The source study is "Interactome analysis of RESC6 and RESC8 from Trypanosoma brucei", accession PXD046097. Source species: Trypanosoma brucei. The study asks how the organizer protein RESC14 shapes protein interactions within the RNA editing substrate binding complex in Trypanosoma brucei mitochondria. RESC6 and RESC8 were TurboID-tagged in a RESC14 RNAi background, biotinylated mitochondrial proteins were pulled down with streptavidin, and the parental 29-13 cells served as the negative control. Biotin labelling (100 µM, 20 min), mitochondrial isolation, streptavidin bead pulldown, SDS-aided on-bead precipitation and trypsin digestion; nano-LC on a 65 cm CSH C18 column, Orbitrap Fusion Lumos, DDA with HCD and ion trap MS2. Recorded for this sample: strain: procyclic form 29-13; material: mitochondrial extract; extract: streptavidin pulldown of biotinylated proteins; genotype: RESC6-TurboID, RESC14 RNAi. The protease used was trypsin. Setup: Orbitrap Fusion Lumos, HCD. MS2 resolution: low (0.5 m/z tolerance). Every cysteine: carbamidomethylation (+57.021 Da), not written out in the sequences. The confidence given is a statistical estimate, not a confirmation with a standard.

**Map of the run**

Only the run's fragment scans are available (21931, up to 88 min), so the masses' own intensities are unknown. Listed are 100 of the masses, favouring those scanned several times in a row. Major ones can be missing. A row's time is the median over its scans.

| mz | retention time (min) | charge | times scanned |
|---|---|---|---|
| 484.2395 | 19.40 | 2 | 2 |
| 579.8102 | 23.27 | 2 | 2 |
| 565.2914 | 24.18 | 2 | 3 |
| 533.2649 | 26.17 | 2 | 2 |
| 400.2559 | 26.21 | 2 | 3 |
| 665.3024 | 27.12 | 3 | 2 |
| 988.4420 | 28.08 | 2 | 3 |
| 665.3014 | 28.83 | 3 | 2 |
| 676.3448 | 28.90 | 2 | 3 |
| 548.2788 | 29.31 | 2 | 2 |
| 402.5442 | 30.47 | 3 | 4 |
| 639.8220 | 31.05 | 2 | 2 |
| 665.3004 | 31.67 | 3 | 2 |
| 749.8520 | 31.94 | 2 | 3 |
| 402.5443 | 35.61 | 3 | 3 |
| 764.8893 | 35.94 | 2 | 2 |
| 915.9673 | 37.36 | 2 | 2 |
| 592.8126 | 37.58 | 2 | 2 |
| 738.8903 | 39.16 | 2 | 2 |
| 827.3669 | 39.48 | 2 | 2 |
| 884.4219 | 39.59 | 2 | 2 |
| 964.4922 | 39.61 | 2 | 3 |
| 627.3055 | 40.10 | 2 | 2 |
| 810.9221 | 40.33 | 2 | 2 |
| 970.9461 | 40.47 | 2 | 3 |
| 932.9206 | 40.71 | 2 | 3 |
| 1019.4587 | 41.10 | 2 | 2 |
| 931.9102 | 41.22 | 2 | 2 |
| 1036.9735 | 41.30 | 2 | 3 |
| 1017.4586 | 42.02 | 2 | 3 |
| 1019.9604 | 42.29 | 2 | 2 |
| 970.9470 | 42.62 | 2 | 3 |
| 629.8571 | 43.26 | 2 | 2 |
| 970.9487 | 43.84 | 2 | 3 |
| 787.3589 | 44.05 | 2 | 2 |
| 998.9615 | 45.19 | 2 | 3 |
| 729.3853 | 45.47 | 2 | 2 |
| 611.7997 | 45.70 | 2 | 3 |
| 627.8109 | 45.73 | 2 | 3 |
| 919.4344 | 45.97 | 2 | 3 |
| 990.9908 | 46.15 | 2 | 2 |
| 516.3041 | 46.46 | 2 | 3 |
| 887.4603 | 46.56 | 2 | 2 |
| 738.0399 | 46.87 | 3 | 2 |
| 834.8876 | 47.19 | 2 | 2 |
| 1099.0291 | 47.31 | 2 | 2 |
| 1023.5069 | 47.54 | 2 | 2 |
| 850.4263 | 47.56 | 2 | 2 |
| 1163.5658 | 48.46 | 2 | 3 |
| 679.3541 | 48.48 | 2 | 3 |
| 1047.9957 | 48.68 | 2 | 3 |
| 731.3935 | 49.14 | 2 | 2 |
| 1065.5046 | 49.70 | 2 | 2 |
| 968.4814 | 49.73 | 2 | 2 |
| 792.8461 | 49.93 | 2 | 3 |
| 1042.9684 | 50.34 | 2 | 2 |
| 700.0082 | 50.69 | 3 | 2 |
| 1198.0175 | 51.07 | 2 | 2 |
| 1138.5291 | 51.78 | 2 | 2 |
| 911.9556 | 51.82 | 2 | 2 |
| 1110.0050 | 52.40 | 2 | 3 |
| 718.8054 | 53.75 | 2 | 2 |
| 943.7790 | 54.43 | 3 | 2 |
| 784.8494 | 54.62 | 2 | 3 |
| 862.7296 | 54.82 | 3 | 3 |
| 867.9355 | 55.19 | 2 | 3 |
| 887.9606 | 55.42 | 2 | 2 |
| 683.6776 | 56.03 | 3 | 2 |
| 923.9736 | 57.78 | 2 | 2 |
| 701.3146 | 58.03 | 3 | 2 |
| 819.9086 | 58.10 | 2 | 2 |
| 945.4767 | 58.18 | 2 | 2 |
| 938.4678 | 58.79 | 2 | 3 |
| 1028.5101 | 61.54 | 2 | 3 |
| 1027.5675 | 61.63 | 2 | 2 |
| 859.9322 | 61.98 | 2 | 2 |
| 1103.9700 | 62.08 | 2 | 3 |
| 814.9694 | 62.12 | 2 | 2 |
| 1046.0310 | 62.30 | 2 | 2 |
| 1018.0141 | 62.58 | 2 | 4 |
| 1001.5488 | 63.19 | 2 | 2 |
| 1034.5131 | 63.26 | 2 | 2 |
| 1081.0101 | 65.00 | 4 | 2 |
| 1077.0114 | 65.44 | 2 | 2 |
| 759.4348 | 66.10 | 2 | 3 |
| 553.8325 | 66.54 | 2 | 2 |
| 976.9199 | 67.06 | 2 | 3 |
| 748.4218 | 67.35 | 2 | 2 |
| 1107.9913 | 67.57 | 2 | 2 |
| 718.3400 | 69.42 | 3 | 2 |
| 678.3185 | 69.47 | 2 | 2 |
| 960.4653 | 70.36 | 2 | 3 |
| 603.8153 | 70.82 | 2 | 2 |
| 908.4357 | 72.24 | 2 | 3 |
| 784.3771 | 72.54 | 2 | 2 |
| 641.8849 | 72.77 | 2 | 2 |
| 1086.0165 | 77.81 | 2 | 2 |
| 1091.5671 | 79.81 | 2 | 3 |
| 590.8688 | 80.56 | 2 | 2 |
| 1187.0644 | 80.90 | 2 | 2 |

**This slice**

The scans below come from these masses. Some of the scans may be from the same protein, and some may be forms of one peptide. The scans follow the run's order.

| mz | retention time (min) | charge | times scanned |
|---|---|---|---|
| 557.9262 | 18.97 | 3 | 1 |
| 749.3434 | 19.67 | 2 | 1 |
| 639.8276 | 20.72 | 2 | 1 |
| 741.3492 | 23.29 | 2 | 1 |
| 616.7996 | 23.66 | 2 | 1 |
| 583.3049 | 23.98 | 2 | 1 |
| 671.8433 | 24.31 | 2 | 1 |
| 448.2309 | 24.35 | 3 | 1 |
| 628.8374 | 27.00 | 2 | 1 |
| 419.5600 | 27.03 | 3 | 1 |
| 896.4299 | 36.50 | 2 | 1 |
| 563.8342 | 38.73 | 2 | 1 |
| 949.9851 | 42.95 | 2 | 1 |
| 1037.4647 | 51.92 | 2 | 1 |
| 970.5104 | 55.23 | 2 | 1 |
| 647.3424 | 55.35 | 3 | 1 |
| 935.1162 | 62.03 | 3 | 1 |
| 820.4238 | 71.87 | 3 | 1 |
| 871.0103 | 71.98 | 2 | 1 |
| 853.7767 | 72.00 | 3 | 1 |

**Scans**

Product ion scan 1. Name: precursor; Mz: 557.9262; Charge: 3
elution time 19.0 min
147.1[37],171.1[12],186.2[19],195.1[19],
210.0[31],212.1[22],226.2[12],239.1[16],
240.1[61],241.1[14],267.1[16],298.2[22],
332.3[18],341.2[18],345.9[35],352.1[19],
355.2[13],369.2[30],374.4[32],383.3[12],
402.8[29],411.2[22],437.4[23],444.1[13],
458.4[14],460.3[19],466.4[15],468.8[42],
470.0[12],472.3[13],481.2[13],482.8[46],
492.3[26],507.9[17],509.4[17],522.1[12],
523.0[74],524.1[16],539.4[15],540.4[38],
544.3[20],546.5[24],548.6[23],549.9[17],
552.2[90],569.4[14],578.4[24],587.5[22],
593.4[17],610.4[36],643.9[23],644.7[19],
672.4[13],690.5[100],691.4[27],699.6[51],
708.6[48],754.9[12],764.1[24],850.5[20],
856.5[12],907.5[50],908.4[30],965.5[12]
Assignments: 690.5 -> y6, 552.2 -> precursor-H2O^3+, 523.0 -> y9^2+, 240.1 -> b2-NH3, 699.6 -> b12^2+, 907.5 -> y8, 708.6 -> y12^2+, 482.8 -> b8-H2O^2+, 540.4 -> b9^2+, 147.1 -> y1, 610.4 -> b5-H2O, 345.9 -> y6^2+, 369.2 -> b3-NH3, 908.4 -> y8 isotope, 691.4 -> y6 isotope, 492.3 -> y4, 643.9 -> y11^2+, 587.5 -> y10^2+, 850.5 -> y7, 332.3 -> y3, 593.4 -> y5, 239.1 -> b2-H2O, 481.2 -> b4-H2O, 672.4 -> y6-H2O, 383.3 -> b6^2+
Peptide: QQELEHGCPTCGKK (confidence 99%)

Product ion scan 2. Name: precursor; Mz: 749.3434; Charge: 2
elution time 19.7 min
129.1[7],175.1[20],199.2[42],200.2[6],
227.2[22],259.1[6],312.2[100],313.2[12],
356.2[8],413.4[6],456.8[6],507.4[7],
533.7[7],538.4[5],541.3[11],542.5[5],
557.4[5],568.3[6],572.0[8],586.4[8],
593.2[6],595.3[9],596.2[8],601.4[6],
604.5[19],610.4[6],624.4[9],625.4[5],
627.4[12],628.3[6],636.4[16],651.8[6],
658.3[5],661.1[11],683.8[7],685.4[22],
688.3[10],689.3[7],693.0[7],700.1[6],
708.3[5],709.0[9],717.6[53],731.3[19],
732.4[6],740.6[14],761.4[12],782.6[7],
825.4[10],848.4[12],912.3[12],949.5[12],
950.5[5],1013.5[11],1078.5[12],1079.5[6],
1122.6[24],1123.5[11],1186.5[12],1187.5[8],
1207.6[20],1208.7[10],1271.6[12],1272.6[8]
Assignments: 312.2 -> y2, 199.2 -> a2, 227.2 -> b2, 175.1 -> y1, 636.4 -> y10^2+, 740.6 -> precursor-H2O^2+, 1186.5 -> b10, 912.3 -> y7, 1271.6 -> y10, 627.4 -> y10-H2O^2+, 1013.5 -> y8, 541.3 -> y4, 825.4 -> y6, 688.3 -> y5, 572.0 -> y9^2+, 1187.5 -> b10 isotope, 1272.6 -> y10 isotope, 356.2 -> b3, 586.4 -> b5, 507.4 -> y8^2+, 683.8 -> y11-H2O^2+, 693.0 -> y11^2+, 568.3 -> b5-H2O, 413.4 -> y6^2+, 456.8 -> y7^2+
Peptide: LIEETSHM(+15.99)NDHR (confidence 99%)

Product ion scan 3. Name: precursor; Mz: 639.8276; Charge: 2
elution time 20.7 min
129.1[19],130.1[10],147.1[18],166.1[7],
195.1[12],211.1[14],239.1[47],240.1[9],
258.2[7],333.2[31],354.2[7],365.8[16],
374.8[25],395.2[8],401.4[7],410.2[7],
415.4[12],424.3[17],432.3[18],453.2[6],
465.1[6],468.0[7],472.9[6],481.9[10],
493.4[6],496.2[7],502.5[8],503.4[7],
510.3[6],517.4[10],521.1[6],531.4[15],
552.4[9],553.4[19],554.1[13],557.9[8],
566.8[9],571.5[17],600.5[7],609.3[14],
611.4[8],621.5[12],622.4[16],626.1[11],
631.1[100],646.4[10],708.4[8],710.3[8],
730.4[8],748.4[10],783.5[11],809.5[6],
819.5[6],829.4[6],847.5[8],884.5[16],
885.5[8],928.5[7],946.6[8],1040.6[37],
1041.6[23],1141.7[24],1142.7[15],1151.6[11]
Assignments: 631.1 -> precursor-H2O^2+, 239.1 -> b2, 1040.6 -> y10, 333.2 -> y3, 374.8 -> b7^2+, 1141.7 -> y11, 1041.6 -> y10 isotope, 129.1 -> y1-H2O, 432.3 -> y4, 147.1 -> y1, 571.5 -> y11^2+, 424.3 -> b8^2+, 884.5 -> y8, 531.4 -> y5, 1142.7 -> y11 isotope, 211.1 -> a2, 783.5 -> y7, 646.4 -> y6, 748.4 -> b7, 566.8 -> b11^2+, 946.6 -> b9, 395.2 -> b4, 502.5 -> b10^2+, 885.5 -> y8 isotope, 847.5 -> b8, 730.4 -> b7-H2O, 928.5 -> b9-H2O, 258.2 -> y2-H2O, 496.2 -> b5, 829.4 -> b8-H2O, 819.5 -> a8
Peptide: HTGVTHDVVGEK (confidence 99%)

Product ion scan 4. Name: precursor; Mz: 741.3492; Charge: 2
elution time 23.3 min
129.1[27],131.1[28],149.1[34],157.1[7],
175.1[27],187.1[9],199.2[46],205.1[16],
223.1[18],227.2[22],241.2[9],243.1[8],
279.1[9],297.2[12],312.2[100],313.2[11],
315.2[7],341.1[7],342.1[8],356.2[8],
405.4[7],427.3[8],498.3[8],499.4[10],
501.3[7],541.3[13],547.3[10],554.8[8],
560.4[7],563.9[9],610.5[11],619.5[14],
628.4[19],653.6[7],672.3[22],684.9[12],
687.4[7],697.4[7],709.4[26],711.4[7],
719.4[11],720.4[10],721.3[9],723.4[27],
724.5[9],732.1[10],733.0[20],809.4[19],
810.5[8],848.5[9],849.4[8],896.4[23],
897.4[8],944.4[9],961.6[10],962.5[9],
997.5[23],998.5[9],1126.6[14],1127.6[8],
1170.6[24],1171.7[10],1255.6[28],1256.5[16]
Relative to scan 2, this peptide measures about 15.99 Da lighter. Shared peaks include that scan's b2, b3, y1, y2 and y4. Shifted by that mass, divided by the ion's charge: scan 2's b10 to 1170.6, y5 to 672.3, y6 to 809.4, y6^2+ to 405.4, y7 to 896.4.
Assignments: 312.2 -> y2, 199.2 -> a2, 1255.6 -> y10, 175.1 -> y1, 1170.6 -> b10, 896.4 -> y7, 997.5 -> y8, 227.2 -> b2, 672.3 -> y5, 809.4 -> y6, 628.4 -> y10^2+, 1256.5 -> y10 isotope, 1126.6 -> y9, 541.3 -> y4, 684.9 -> y11^2+, 499.4 -> y8^2+, 1171.7 -> b10 isotope, 563.9 -> y9^2+, 998.5 -> y8 isotope, 427.3 -> y3, 356.2 -> b3, 1127.6 -> y9 isotope, 897.4 -> y7 isotope, 157.1 -> y1-H2O, 405.4 -> y6^2+
Peptide: LIEETSHMNDHR (confidence 99%)

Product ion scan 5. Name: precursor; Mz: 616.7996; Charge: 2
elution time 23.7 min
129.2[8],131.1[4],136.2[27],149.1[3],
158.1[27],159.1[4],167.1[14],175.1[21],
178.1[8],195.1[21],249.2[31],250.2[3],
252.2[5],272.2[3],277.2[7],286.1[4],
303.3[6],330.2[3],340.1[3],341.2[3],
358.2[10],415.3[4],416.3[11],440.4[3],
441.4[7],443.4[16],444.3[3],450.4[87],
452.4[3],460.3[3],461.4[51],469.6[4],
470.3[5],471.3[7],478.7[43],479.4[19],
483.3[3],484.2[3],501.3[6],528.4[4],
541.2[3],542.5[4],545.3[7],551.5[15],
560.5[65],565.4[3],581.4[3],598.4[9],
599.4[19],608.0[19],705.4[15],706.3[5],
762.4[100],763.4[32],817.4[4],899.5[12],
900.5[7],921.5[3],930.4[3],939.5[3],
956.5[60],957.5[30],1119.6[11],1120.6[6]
Assignments: 762.4 -> y6, 450.4 -> y7^2+, 560.5 -> y9^2+, 956.5 -> y8, 478.7 -> y8^2+, 763.4 -> y6 isotope, 249.2 -> a2, 957.5 -> y8 isotope, 136.2 -> Y immonium, 158.1 -> y1-NH3, 175.1 -> y1, 608.0 -> precursor-H2O^2+, 443.4 -> a4, 551.5 -> y9-H2O^2+, 705.4 -> y5, 899.5 -> y7, 1119.6 -> y9, 416.3 -> y3, 900.5 -> y7 isotope, 545.3 -> y4, 471.3 -> b4, 277.2 -> b2, 1120.6 -> y9 isotope, 303.3 -> y2, 706.3 -> y5 isotope, 286.1 -> y2-NH3, 817.4 -> b7, 930.4 -> b8, 939.5 -> y8-NH3
Peptide: IYGHGCEIQR (confidence 99%)

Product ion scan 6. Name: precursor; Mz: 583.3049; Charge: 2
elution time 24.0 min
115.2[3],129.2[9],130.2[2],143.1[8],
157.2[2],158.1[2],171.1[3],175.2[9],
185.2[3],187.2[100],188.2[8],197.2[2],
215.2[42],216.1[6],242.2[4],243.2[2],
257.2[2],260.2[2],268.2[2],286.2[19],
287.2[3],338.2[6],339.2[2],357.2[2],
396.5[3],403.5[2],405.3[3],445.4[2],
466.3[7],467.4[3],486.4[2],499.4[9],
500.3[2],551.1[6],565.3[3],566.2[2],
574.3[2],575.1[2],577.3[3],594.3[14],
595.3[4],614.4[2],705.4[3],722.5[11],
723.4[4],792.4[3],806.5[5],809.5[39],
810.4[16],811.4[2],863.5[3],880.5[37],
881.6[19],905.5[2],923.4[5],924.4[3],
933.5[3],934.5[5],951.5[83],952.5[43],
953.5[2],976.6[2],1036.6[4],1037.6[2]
Assignments: 187.2 -> a2, 951.5 -> y8, 952.5 -> y8 isotope, 215.2 -> b2, 809.5 -> y6, 880.5 -> y7, 881.6 -> y7 isotope, 286.2 -> b3, 594.3 -> y4, 722.5 -> y5, 175.2 -> y1, 466.3 -> y3, 338.2 -> y2, 934.5 -> y8-NH3, 723.4 -> y5 isotope, 595.3 -> y4 isotope, 705.4 -> y5-NH3, 792.4 -> y6-NH3, 933.5 -> y8-H2O, 577.3 -> y4-NH3, 405.3 -> y6^2+, 863.5 -> y7-NH3, 268.2 -> b3-H2O, 197.2 -> b2-H2O, 357.2 -> b4, 157.2 -> y1-H2O
Peptide: TLAASQQQYR (confidence 99%)

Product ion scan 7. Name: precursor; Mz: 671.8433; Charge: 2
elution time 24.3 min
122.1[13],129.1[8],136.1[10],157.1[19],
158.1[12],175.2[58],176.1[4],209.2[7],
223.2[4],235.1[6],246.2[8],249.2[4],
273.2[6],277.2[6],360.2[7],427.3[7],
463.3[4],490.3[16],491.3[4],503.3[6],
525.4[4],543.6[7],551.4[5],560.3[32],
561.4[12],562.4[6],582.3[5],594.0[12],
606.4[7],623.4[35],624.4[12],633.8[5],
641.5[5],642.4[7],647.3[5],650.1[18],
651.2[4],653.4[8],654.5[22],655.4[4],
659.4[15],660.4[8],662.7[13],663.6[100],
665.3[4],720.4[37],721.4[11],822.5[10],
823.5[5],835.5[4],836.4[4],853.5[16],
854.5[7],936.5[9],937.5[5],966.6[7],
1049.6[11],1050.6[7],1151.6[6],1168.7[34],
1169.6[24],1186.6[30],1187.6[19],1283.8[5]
Assignments: 175.2 -> y1, 720.4 -> y6, 623.4 -> b5, 1168.7 -> b10, 1186.6 -> y10, 157.1 -> y1-H2O, 1187.6 -> y10 isotope, 853.5 -> b7, 490.3 -> y4 or b4-H2O, 662.7 -> precursor-H2O^2+, 594.0 -> y10^2+, 624.4 -> b5 isotope, 1049.6 -> y9, 721.4 -> y6 isotope, 936.5 -> y8, 129.1 -> a1, 427.3 -> b7^2+, 606.4 -> b5-NH3, 854.5 -> b7 isotope, 360.2 -> y3-NH3, 966.6 -> b8, 1050.6 -> y9 isotope, 273.2 -> y2-NH3, 277.2 -> b2-NH3, 1151.6 -> b10-NH3, 937.5 -> y8 isotope, 836.4 -> b7-NH3, 525.4 -> y9^2+
Peptide: RHLTDTELSDR (confidence 99%)

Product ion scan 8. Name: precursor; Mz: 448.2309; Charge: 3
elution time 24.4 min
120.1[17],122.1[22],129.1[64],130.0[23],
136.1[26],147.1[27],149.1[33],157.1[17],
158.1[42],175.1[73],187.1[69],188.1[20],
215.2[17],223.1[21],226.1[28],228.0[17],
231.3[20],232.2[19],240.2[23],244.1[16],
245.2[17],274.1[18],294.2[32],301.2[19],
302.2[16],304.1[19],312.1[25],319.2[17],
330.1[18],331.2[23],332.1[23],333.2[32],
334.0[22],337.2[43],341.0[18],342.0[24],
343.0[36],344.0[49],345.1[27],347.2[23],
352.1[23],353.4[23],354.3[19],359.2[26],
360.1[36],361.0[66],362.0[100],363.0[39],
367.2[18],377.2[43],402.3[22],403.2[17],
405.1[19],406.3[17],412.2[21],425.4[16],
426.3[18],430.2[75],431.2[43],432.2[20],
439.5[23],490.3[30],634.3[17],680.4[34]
Assignments: 175.1 -> y1, 361.0 -> y6^2+, 129.1 -> a1, 377.2 -> y3, 294.2 -> b2, 490.3 -> y4, 312.1 -> b5^2+, 157.1 -> y1-H2O
Peptide: RHLTDTELSDR (confidence 95%)

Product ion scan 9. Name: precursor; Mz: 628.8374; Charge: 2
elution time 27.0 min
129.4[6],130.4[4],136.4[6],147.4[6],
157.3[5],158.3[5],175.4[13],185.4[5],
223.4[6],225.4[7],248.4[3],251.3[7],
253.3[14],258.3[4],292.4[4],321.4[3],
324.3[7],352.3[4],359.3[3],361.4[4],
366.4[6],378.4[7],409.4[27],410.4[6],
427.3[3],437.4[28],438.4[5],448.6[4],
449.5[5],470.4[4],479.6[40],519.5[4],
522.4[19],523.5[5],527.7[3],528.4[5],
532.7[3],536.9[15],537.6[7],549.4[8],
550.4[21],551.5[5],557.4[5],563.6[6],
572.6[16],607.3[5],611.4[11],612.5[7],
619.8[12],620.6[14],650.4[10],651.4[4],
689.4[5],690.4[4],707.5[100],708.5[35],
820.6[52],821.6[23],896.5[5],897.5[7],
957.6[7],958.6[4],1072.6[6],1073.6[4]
Assignments: 707.5 -> y7, 820.6 -> y8, 479.6 -> y9^2+, 437.4 -> b4, 409.4 -> a4, 821.6 -> y8 isotope, 550.4 -> b5, 522.4 -> a5, 572.6 -> y11^2+, 536.9 -> y10^2+, 175.4 -> y1, 619.8 -> precursor-H2O^2+, 650.4 -> y6, 549.4 -> y5, 957.6 -> y9, 1072.6 -> y10, 438.4 -> b4 isotope, 607.3 -> b6, 551.5 -> b5 isotope, 896.5 -> b9, 689.4 -> y7-H2O, 361.4 -> y3, 1073.6 -> y10 isotope, 958.6 -> y9 isotope, 651.4 -> y6 isotope
Peptide: LADHLGTSTVSR (confidence 99%)

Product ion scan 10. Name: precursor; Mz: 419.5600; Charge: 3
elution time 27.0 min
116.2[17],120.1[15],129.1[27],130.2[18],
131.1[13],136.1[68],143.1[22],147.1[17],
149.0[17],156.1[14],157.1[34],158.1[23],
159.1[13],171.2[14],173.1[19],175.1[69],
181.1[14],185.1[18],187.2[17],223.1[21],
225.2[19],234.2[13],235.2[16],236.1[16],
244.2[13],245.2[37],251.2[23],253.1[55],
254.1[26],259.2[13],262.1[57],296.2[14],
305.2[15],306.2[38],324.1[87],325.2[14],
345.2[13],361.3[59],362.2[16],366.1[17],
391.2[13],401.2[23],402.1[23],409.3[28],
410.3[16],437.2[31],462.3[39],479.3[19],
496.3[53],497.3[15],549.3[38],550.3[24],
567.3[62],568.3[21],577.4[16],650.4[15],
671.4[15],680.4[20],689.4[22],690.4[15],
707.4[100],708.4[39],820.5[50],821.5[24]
The same neutral mass as scan 9, in a different charge state and at about the same time. Recurring here: that scan's b4, y1, y3, y5, y6, y7, y8 and y9^2+.
Assignments: 707.4 -> y7, 175.1 -> y1, 361.3 -> y3, 262.1 -> y2, 820.5 -> y8, 462.3 -> y4, 549.3 -> y5, 245.2 -> y2-NH3, 157.1 -> y1-H2O or a2, 437.2 -> b4, 409.3 -> a4, 821.5 -> y8 isotope, 479.3 -> y9^2+, 185.1 -> b2, 362.2 -> y3 isotope, 650.4 -> y6, 181.1 -> y3^2+, 244.2 -> y2-H2O
Peptide: LADHLGTSTVSR (confidence 99%)

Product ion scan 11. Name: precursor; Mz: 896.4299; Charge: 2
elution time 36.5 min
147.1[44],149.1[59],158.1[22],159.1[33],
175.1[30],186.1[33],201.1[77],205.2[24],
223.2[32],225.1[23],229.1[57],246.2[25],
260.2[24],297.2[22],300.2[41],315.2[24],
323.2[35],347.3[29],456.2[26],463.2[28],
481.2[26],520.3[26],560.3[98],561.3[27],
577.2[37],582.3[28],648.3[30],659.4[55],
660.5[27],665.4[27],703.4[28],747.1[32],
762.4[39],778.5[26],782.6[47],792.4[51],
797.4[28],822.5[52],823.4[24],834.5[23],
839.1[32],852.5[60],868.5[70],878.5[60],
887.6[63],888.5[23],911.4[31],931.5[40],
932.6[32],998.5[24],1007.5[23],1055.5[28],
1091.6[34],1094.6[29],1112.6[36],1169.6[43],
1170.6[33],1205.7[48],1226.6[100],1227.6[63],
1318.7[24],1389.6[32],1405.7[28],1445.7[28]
Assignments: 201.1 -> a2, 887.6 -> precursor-H2O^2+, 229.1 -> b2, 1205.7 -> y10, 782.6 -> y14^2+, 147.1 -> y1, 300.2 -> b3, 931.5 -> y8, 1091.6 -> y9, 747.1 -> y13^2+, 839.1 -> y15^2+, 347.3 -> y3, 1445.7 -> b13, 1405.7 -> y12, 703.4 -> y12^2+, 456.2 -> b5-H2O, 1318.7 -> y11, 260.2 -> y2, 834.5 -> y7
Peptide: DIASSLNCPSREDSIK (confidence 99%)

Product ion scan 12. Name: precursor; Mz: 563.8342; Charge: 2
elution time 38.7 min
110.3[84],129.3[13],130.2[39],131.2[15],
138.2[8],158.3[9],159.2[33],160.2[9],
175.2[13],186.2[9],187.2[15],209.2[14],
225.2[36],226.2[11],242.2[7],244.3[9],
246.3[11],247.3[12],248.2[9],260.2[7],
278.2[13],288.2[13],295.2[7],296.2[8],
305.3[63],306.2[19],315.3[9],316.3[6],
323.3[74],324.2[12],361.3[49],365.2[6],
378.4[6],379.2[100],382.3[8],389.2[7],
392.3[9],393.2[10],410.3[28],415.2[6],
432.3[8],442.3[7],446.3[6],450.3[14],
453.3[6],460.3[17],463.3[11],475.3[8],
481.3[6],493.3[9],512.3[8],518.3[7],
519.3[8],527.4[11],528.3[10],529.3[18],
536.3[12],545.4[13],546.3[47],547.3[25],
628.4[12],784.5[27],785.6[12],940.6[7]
Assignments: none
Peptide: unassigned

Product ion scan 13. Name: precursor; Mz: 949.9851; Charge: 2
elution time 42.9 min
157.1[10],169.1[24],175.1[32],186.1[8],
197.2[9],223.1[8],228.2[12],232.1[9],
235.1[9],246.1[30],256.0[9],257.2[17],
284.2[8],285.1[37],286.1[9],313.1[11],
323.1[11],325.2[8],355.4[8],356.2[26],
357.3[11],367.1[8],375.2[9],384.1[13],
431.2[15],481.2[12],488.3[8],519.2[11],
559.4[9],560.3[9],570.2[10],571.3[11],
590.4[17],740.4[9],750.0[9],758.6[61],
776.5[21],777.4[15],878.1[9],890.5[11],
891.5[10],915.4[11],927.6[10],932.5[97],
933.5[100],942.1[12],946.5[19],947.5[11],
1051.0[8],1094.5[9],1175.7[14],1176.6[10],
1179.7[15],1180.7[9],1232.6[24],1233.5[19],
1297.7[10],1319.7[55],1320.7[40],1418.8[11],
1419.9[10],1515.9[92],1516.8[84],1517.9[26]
Assignments: 1515.9 -> y17, 1516.8 -> y17 isotope, 758.6 -> y17^2+, 1319.7 -> y15, 1320.7 -> y15 isotope, 175.1 -> y1, 356.2 -> a5, 1232.6 -> y14, 776.5 -> y8, 946.5 -> y10, 1233.5 -> y14 isotope, 590.4 -> y6, 1175.7 -> y13, 228.2 -> a3, 481.2 -> b6, 1418.8 -> y16, 947.5 -> y10 isotope, 313.1 -> b4, 1176.6 -> y13 isotope, 157.1 -> b2, 1419.9 -> y16 isotope, 232.1 -> y2
Peptide: GVVGAPVSGGGDGISVATGEGR (confidence 99%)

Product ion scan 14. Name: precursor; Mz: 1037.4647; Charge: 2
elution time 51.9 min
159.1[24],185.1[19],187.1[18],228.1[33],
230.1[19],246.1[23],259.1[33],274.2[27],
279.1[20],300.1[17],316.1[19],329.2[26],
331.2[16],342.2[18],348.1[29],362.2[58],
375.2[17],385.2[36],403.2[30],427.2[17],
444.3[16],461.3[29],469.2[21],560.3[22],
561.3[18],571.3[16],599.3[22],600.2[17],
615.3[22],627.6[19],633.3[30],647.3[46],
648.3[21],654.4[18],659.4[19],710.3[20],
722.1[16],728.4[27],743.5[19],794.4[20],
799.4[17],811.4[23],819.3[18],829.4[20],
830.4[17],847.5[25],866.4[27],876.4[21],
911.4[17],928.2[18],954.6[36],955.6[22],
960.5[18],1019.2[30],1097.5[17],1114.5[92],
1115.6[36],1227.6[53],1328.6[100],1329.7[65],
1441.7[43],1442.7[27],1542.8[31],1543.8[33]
Assignments: 1328.6 -> y11, 1114.5 -> y9, 1329.7 -> y11 isotope, 362.2 -> y3, 1227.6 -> y10, 647.3 -> y6, 1441.7 -> y12, 954.6 -> y8, 385.2 -> b4-H2O, 1115.6 -> y9 isotope, 1543.8 -> y13 isotope, 1542.8 -> y13, 403.2 -> b4, 633.3 -> b6, 461.3 -> y4, 274.2 -> b3, 1442.7 -> y12 isotope, 728.4 -> b7-H2O, 847.5 -> b8, 246.1 -> a3, 955.6 -> y8 isotope, 615.3 -> b6-H2O, 648.3 -> y6 isotope, 829.4 -> b8-H2O, 794.4 -> y7, 960.5 -> b9, 375.2 -> a4, 1097.5 -> y9-NH3, 444.3 -> y4-NH3
Peptide: SGEEETLTLCCFGEVSQK (confidence 99%)

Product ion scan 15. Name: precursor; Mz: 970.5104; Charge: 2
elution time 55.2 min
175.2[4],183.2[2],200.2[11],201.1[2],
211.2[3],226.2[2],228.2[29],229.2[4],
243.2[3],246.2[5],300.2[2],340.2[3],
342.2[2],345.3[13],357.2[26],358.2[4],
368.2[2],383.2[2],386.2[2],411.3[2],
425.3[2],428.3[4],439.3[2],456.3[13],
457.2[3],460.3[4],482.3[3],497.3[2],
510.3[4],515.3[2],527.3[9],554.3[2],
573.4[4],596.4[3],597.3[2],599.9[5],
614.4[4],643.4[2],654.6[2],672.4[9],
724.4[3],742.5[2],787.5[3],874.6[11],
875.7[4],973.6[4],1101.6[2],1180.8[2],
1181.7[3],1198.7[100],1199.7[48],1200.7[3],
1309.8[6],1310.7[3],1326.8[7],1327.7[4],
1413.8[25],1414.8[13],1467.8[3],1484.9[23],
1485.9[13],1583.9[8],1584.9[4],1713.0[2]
Assignments: 1198.7 -> y11, 1199.7 -> y11 isotope, 228.2 -> b2, 357.2 -> b3, 1413.8 -> y13, 1484.9 -> y14, 1414.8 -> y13 isotope, 1485.9 -> y14 isotope, 345.3 -> y3, 456.3 -> b4, 874.6 -> y8, 200.2 -> a2, 527.3 -> b5, 672.4 -> y6, 1583.9 -> y15, 1326.8 -> y12, 1309.8 -> y12-NH3, 599.9 -> y11^2+, 246.2 -> y2, 1584.9 -> y15 isotope, 175.2 -> y1, 973.6 -> y9, 460.3 -> y4, 875.7 -> y8 isotope, 573.4 -> y5, 428.3 -> a4, 510.3 -> b5-NH3, 1327.7 -> y12 isotope, 358.2 -> b3 isotope, 614.4 -> b6, 1310.7 -> y12-NH3 isotope, 1181.7 -> y11-NH3, 211.2 -> b2-NH3, 457.2 -> b4 isotope, 340.2 -> b3-NH3, 1467.8 -> y14-NH3, 787.5 -> y7, 596.4 -> b6-H2O, 724.4 -> b7-H2O, 439.3 -> b4-NH3, 742.5 -> b7, 1101.6 -> y10, 1713.0 -> y16, 1180.8 -> y11-H2O
Peptide: NLEVASQPQVSDVLDVAR (confidence 99%)

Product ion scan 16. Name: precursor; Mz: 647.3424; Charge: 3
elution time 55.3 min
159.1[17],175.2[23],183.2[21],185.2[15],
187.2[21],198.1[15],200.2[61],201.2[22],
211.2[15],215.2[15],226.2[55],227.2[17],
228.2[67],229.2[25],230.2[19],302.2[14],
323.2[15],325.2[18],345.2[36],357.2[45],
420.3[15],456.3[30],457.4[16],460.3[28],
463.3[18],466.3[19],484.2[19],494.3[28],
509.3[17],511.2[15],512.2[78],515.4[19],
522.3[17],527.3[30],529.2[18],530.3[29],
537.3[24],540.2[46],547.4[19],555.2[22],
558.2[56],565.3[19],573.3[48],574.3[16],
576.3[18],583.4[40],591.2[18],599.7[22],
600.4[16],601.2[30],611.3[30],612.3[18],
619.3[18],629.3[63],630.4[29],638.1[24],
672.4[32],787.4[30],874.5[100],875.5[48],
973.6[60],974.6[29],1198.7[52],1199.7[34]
Same neutral mass as scan 15, at another charge and at about the same time. Shared peaks include that scan's y3, y4, y5, y6, y7, y8, y9 and y11.
Assignments: 874.5 -> y8, 228.2 -> b2, 200.2 -> a2, 973.6 -> y9, 1198.7 -> y11, 573.3 -> y5, 875.5 -> y8 isotope, 357.2 -> b3, 345.2 -> y3, 1199.7 -> y11 isotope, 672.4 -> y6, 787.4 -> y7, 456.3 -> b4, 527.3 -> b5, 974.6 -> y9 isotope, 460.3 -> y4, 175.2 -> y1, 484.2 -> b9^2+, 509.3 -> b5-H2O, 574.3 -> y5 isotope, 211.2 -> b2-NH3
Peptide: NLEVASQPQVSDVLDVAR (confidence 99%)

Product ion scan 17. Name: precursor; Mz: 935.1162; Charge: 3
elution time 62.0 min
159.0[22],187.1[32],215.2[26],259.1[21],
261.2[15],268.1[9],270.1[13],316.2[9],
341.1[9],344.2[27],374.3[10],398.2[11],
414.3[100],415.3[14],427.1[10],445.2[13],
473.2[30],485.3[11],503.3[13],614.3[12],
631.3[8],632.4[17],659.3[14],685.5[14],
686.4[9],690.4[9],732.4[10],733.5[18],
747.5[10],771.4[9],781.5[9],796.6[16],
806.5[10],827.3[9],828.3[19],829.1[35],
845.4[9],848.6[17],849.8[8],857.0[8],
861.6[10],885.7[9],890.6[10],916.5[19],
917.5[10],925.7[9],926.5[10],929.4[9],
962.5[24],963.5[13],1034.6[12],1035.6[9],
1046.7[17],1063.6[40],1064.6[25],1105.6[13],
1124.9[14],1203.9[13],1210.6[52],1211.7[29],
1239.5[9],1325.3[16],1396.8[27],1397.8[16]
Assignments: 414.3 -> y4, 159.0 -> W immonium, 848.6 -> y8, 1046.7 -> y19^2+, 1325.3 -> y26^2+, 1124.9 -> y21^2+, 685.5 -> y7, 415.3 -> y4 isotope, 270.1 -> b3, 1203.9 -> y23^2+, 1105.6 -> y10, 614.3 -> y6, 1034.6 -> y9, 485.3 -> b6, 398.2 -> b5, 806.5 -> y14^2+, 1239.5 -> y24^2+, 885.7 -> b19^2+, 929.4 -> precursor-H2O^3+, 1035.6 -> y9 isotope, 849.8 -> y8 isotope
Peptide: GPN(+0.98)GASAGVGAQHSQCFAAWYASIPGLK (confidence 95%)

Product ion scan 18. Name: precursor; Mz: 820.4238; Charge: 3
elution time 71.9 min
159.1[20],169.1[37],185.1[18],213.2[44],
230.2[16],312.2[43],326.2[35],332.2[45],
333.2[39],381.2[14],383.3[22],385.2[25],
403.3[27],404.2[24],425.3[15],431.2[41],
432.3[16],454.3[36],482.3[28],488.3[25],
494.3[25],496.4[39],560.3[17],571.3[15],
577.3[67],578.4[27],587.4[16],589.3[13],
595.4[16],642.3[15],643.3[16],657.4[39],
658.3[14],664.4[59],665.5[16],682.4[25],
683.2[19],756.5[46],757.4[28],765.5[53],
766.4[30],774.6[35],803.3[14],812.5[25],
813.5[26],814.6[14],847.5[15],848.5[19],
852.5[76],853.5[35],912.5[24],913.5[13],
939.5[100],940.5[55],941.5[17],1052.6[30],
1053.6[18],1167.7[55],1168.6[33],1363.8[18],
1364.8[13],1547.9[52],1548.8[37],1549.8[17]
Assignments: 939.5 -> y9, 852.5 -> y8, 577.3 -> y5, 664.4 -> y6, 940.5 -> y9 isotope, 1167.7 -> y11, 765.5 -> y7, 1547.9 -> y15, 1548.8 -> y15 isotope, 454.3 -> a5, 774.6 -> y15^2+, 853.5 -> y8 isotope, 1168.6 -> y11 isotope, 1052.6 -> y10, 766.4 -> y7 isotope, 482.3 -> b5, 578.4 -> y5 isotope, 813.5 -> b8, 682.4 -> y13^2+, 912.5 -> b9, 383.3 -> y7^2+, 1363.8 -> y13, 185.1 -> b4^2+, 1053.6 -> y10 isotope, 560.3 -> y5-NH3, 665.5 -> y6 isotope, 814.6 -> b8 isotope, 1364.8 -> y13 isotope, 913.5 -> b9 isotope
Peptide: GVPDLPAYVPSPVDLSSTSPFGTR (confidence 99%)

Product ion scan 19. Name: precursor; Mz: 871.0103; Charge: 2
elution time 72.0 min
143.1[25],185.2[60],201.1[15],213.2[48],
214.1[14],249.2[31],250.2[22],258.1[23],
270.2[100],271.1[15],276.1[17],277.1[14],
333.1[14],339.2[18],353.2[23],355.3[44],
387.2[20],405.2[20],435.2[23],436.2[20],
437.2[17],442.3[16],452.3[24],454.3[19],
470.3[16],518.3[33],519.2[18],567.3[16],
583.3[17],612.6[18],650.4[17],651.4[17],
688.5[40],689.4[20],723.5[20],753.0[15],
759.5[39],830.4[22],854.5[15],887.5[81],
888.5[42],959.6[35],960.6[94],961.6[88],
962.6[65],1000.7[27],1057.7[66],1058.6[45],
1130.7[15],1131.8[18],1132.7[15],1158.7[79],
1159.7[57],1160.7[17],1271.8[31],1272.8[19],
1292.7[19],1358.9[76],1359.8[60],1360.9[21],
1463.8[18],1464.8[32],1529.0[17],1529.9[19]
Assignments: 270.2 -> b3, 887.5 -> y9, 1158.7 -> y12, 1358.9 -> y14, 1057.7 -> y11, 185.2 -> a2, 1359.8 -> y14 isotope, 1159.7 -> y12 isotope, 213.2 -> b2, 1058.6 -> y11 isotope, 888.5 -> y9 isotope, 688.5 -> y6, 759.5 -> y7, 518.3 -> y4, 1271.8 -> y13, 1000.7 -> y10, 452.3 -> b5-H2O, 258.1 -> y2-H2O, 830.4 -> y8, 387.2 -> y3-H2O, 405.2 -> y3, 689.4 -> y6 isotope, 723.5 -> b8-H2O, 1529.9 -> y16 isotope, 1272.8 -> y13 isotope, 276.1 -> y2, 1529.0 -> y16, 442.3 -> a5, 470.3 -> b5, 854.5 -> b9
Peptide: LVGISLTGLGAAGLLEEK (confidence 99%)

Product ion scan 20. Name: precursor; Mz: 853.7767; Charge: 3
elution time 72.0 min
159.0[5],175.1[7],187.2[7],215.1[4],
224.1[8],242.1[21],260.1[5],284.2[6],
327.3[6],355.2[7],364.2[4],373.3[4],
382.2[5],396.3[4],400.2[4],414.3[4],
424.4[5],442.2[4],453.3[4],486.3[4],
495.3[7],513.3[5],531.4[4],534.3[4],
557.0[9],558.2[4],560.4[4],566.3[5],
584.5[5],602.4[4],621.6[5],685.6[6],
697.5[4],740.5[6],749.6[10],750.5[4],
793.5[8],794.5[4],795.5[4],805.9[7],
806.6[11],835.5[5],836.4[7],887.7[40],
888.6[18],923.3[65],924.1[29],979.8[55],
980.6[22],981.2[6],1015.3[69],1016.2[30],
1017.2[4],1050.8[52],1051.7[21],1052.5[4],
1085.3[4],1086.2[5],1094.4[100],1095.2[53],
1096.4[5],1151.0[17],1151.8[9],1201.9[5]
Assignments: 1094.4 -> y18^2+, 1015.3 -> y16^2+, 923.3 -> y14^2+, 979.8 -> y15^2+, 1050.8 -> y17^2+, 887.7 -> y13^2+, 242.1 -> b3-H2O, 1151.0 -> y19^2+, 749.6 -> y11^2+, 557.0 -> y8^2+, 793.5 -> y6, 175.1 -> y1, 355.2 -> b4-H2O, 513.3 -> b6-H2O, 260.1 -> b3, 159.0 -> b2, 442.2 -> b5-H2O, 531.4 -> b6, 794.5 -> y6 isotope, 602.4 -> b7, 373.3 -> b4
Peptide: ASTLSAALAYLQQEYRPYVVCR (confidence 99%)

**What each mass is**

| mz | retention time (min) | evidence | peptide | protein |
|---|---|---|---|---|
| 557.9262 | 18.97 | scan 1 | QQELEHGCPTCGKK | RNA editing complex protein MP63 (Q38AE3) |
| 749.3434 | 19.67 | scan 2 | LIEETSHM(+15.99)NDHR | 3-hydroxyacyl-CoA dehydrogenase C-terminal domain-containing protein (Q38BJ2) |
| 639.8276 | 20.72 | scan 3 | HTGVTHDVVGEK | 3-hydroxyacyl-CoA dehydrogenase C-terminal domain-containing protein (Q38BJ2) |
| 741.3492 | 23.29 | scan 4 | LIEETSHMNDHR | 3-hydroxyacyl-CoA dehydrogenase C-terminal domain-containing protein (Q38BJ2) |
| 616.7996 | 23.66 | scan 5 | IYGHGCEIQR | 3-hydroxyacyl-CoA dehydrogenase C-terminal domain-containing protein (Q38BJ2) |
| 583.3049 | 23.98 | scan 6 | TLAASQQQYR | 3-hydroxyacyl-CoA dehydrogenase C-terminal domain-containing protein (Q38BJ2) |
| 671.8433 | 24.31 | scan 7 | RHLTDTELSDR | 3-hydroxyacyl-CoA dehydrogenase C-terminal domain-containing protein (Q38BJ2) |
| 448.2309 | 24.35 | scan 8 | RHLTDTELSDR | 3-hydroxyacyl-CoA dehydrogenase C-terminal domain-containing protein (Q38BJ2) |
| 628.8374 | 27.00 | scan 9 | LADHLGTSTVSR | 3-hydroxyacyl-CoA dehydrogenase C-terminal domain-containing protein (Q38BJ2) |
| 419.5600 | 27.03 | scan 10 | LADHLGTSTVSR | 3-hydroxyacyl-CoA dehydrogenase C-terminal domain-containing protein (Q38BJ2) |
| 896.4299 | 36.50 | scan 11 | DIASSLNCPSREDSIK | SET domain-containing protein (Q388V8) |
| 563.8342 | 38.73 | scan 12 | not assigned | - |
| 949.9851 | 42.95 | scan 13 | GVVGAPVSGGGDGISVATGEGR | SET domain-containing protein (Q388V8) |
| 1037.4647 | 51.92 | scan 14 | SGEEETLTLCCFGEVSQK | RNA editing complex protein MP63 (Q38AE3) |
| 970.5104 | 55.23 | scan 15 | NLEVASQPQVSDVLDVAR | Tb03.30P12.440 |
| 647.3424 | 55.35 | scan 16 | NLEVASQPQVSDVLDVAR | Tb03.30P12.440 |
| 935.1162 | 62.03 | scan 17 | GPN(+0.98)GASAGVGAQHSQCFAAWYASIPGLK | Tb03.30P12.440 |
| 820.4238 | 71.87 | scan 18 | GVPDLPAYVPSPVDLSSTSPFGTR | RNA editing complex protein MP63 (Q38AE3) |
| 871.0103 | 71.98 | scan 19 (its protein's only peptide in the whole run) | LVGISLTGLGAAGLLEEK | Uncharacterized protein (Q38FT5) (rests on one peptide) |
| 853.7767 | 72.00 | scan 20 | ASTLSAALAYLQQEYRPYVVCR | 3-hydroxyacyl-CoA dehydrogenase C-terminal domain-containing protein (Q38BJ2) |

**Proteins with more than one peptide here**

- Scans 1, 14 and 18: 3 peptides of RNA editing complex protein MP63 (Tb10.6k15.2310, Q38AE3). These scans cover residues 403-416, 448-471 and 521-538 of its 587 residues.
- Scans 2, 3, 4, 5, 6, 7, 8, 9, 10 and 20: 7 peptides of 3-hydroxyacyl-CoA dehydrogenase C-terminal domain-containing protein (Tb10.70.3190, Q38BJ2). These scans cover residues 414-425, 652-661, 802-811, 931-952, 996-1019 and 1076-1086 of its 1183 residues.
- Scans 11 and 13: 2 peptides of SET domain-containing protein (Tb10.389.0650, Q388V8). These scans cover residues 26-41 and 376-397 of its 440 residues.
- Scans 15, 16 and 17: 2 peptides of Pyruvate dehydrogenase E1 component subunit beta (Tb03.30P12.440, Q57ZD2). These scans cover residues 136-163 and 327-344 of its 348 residues.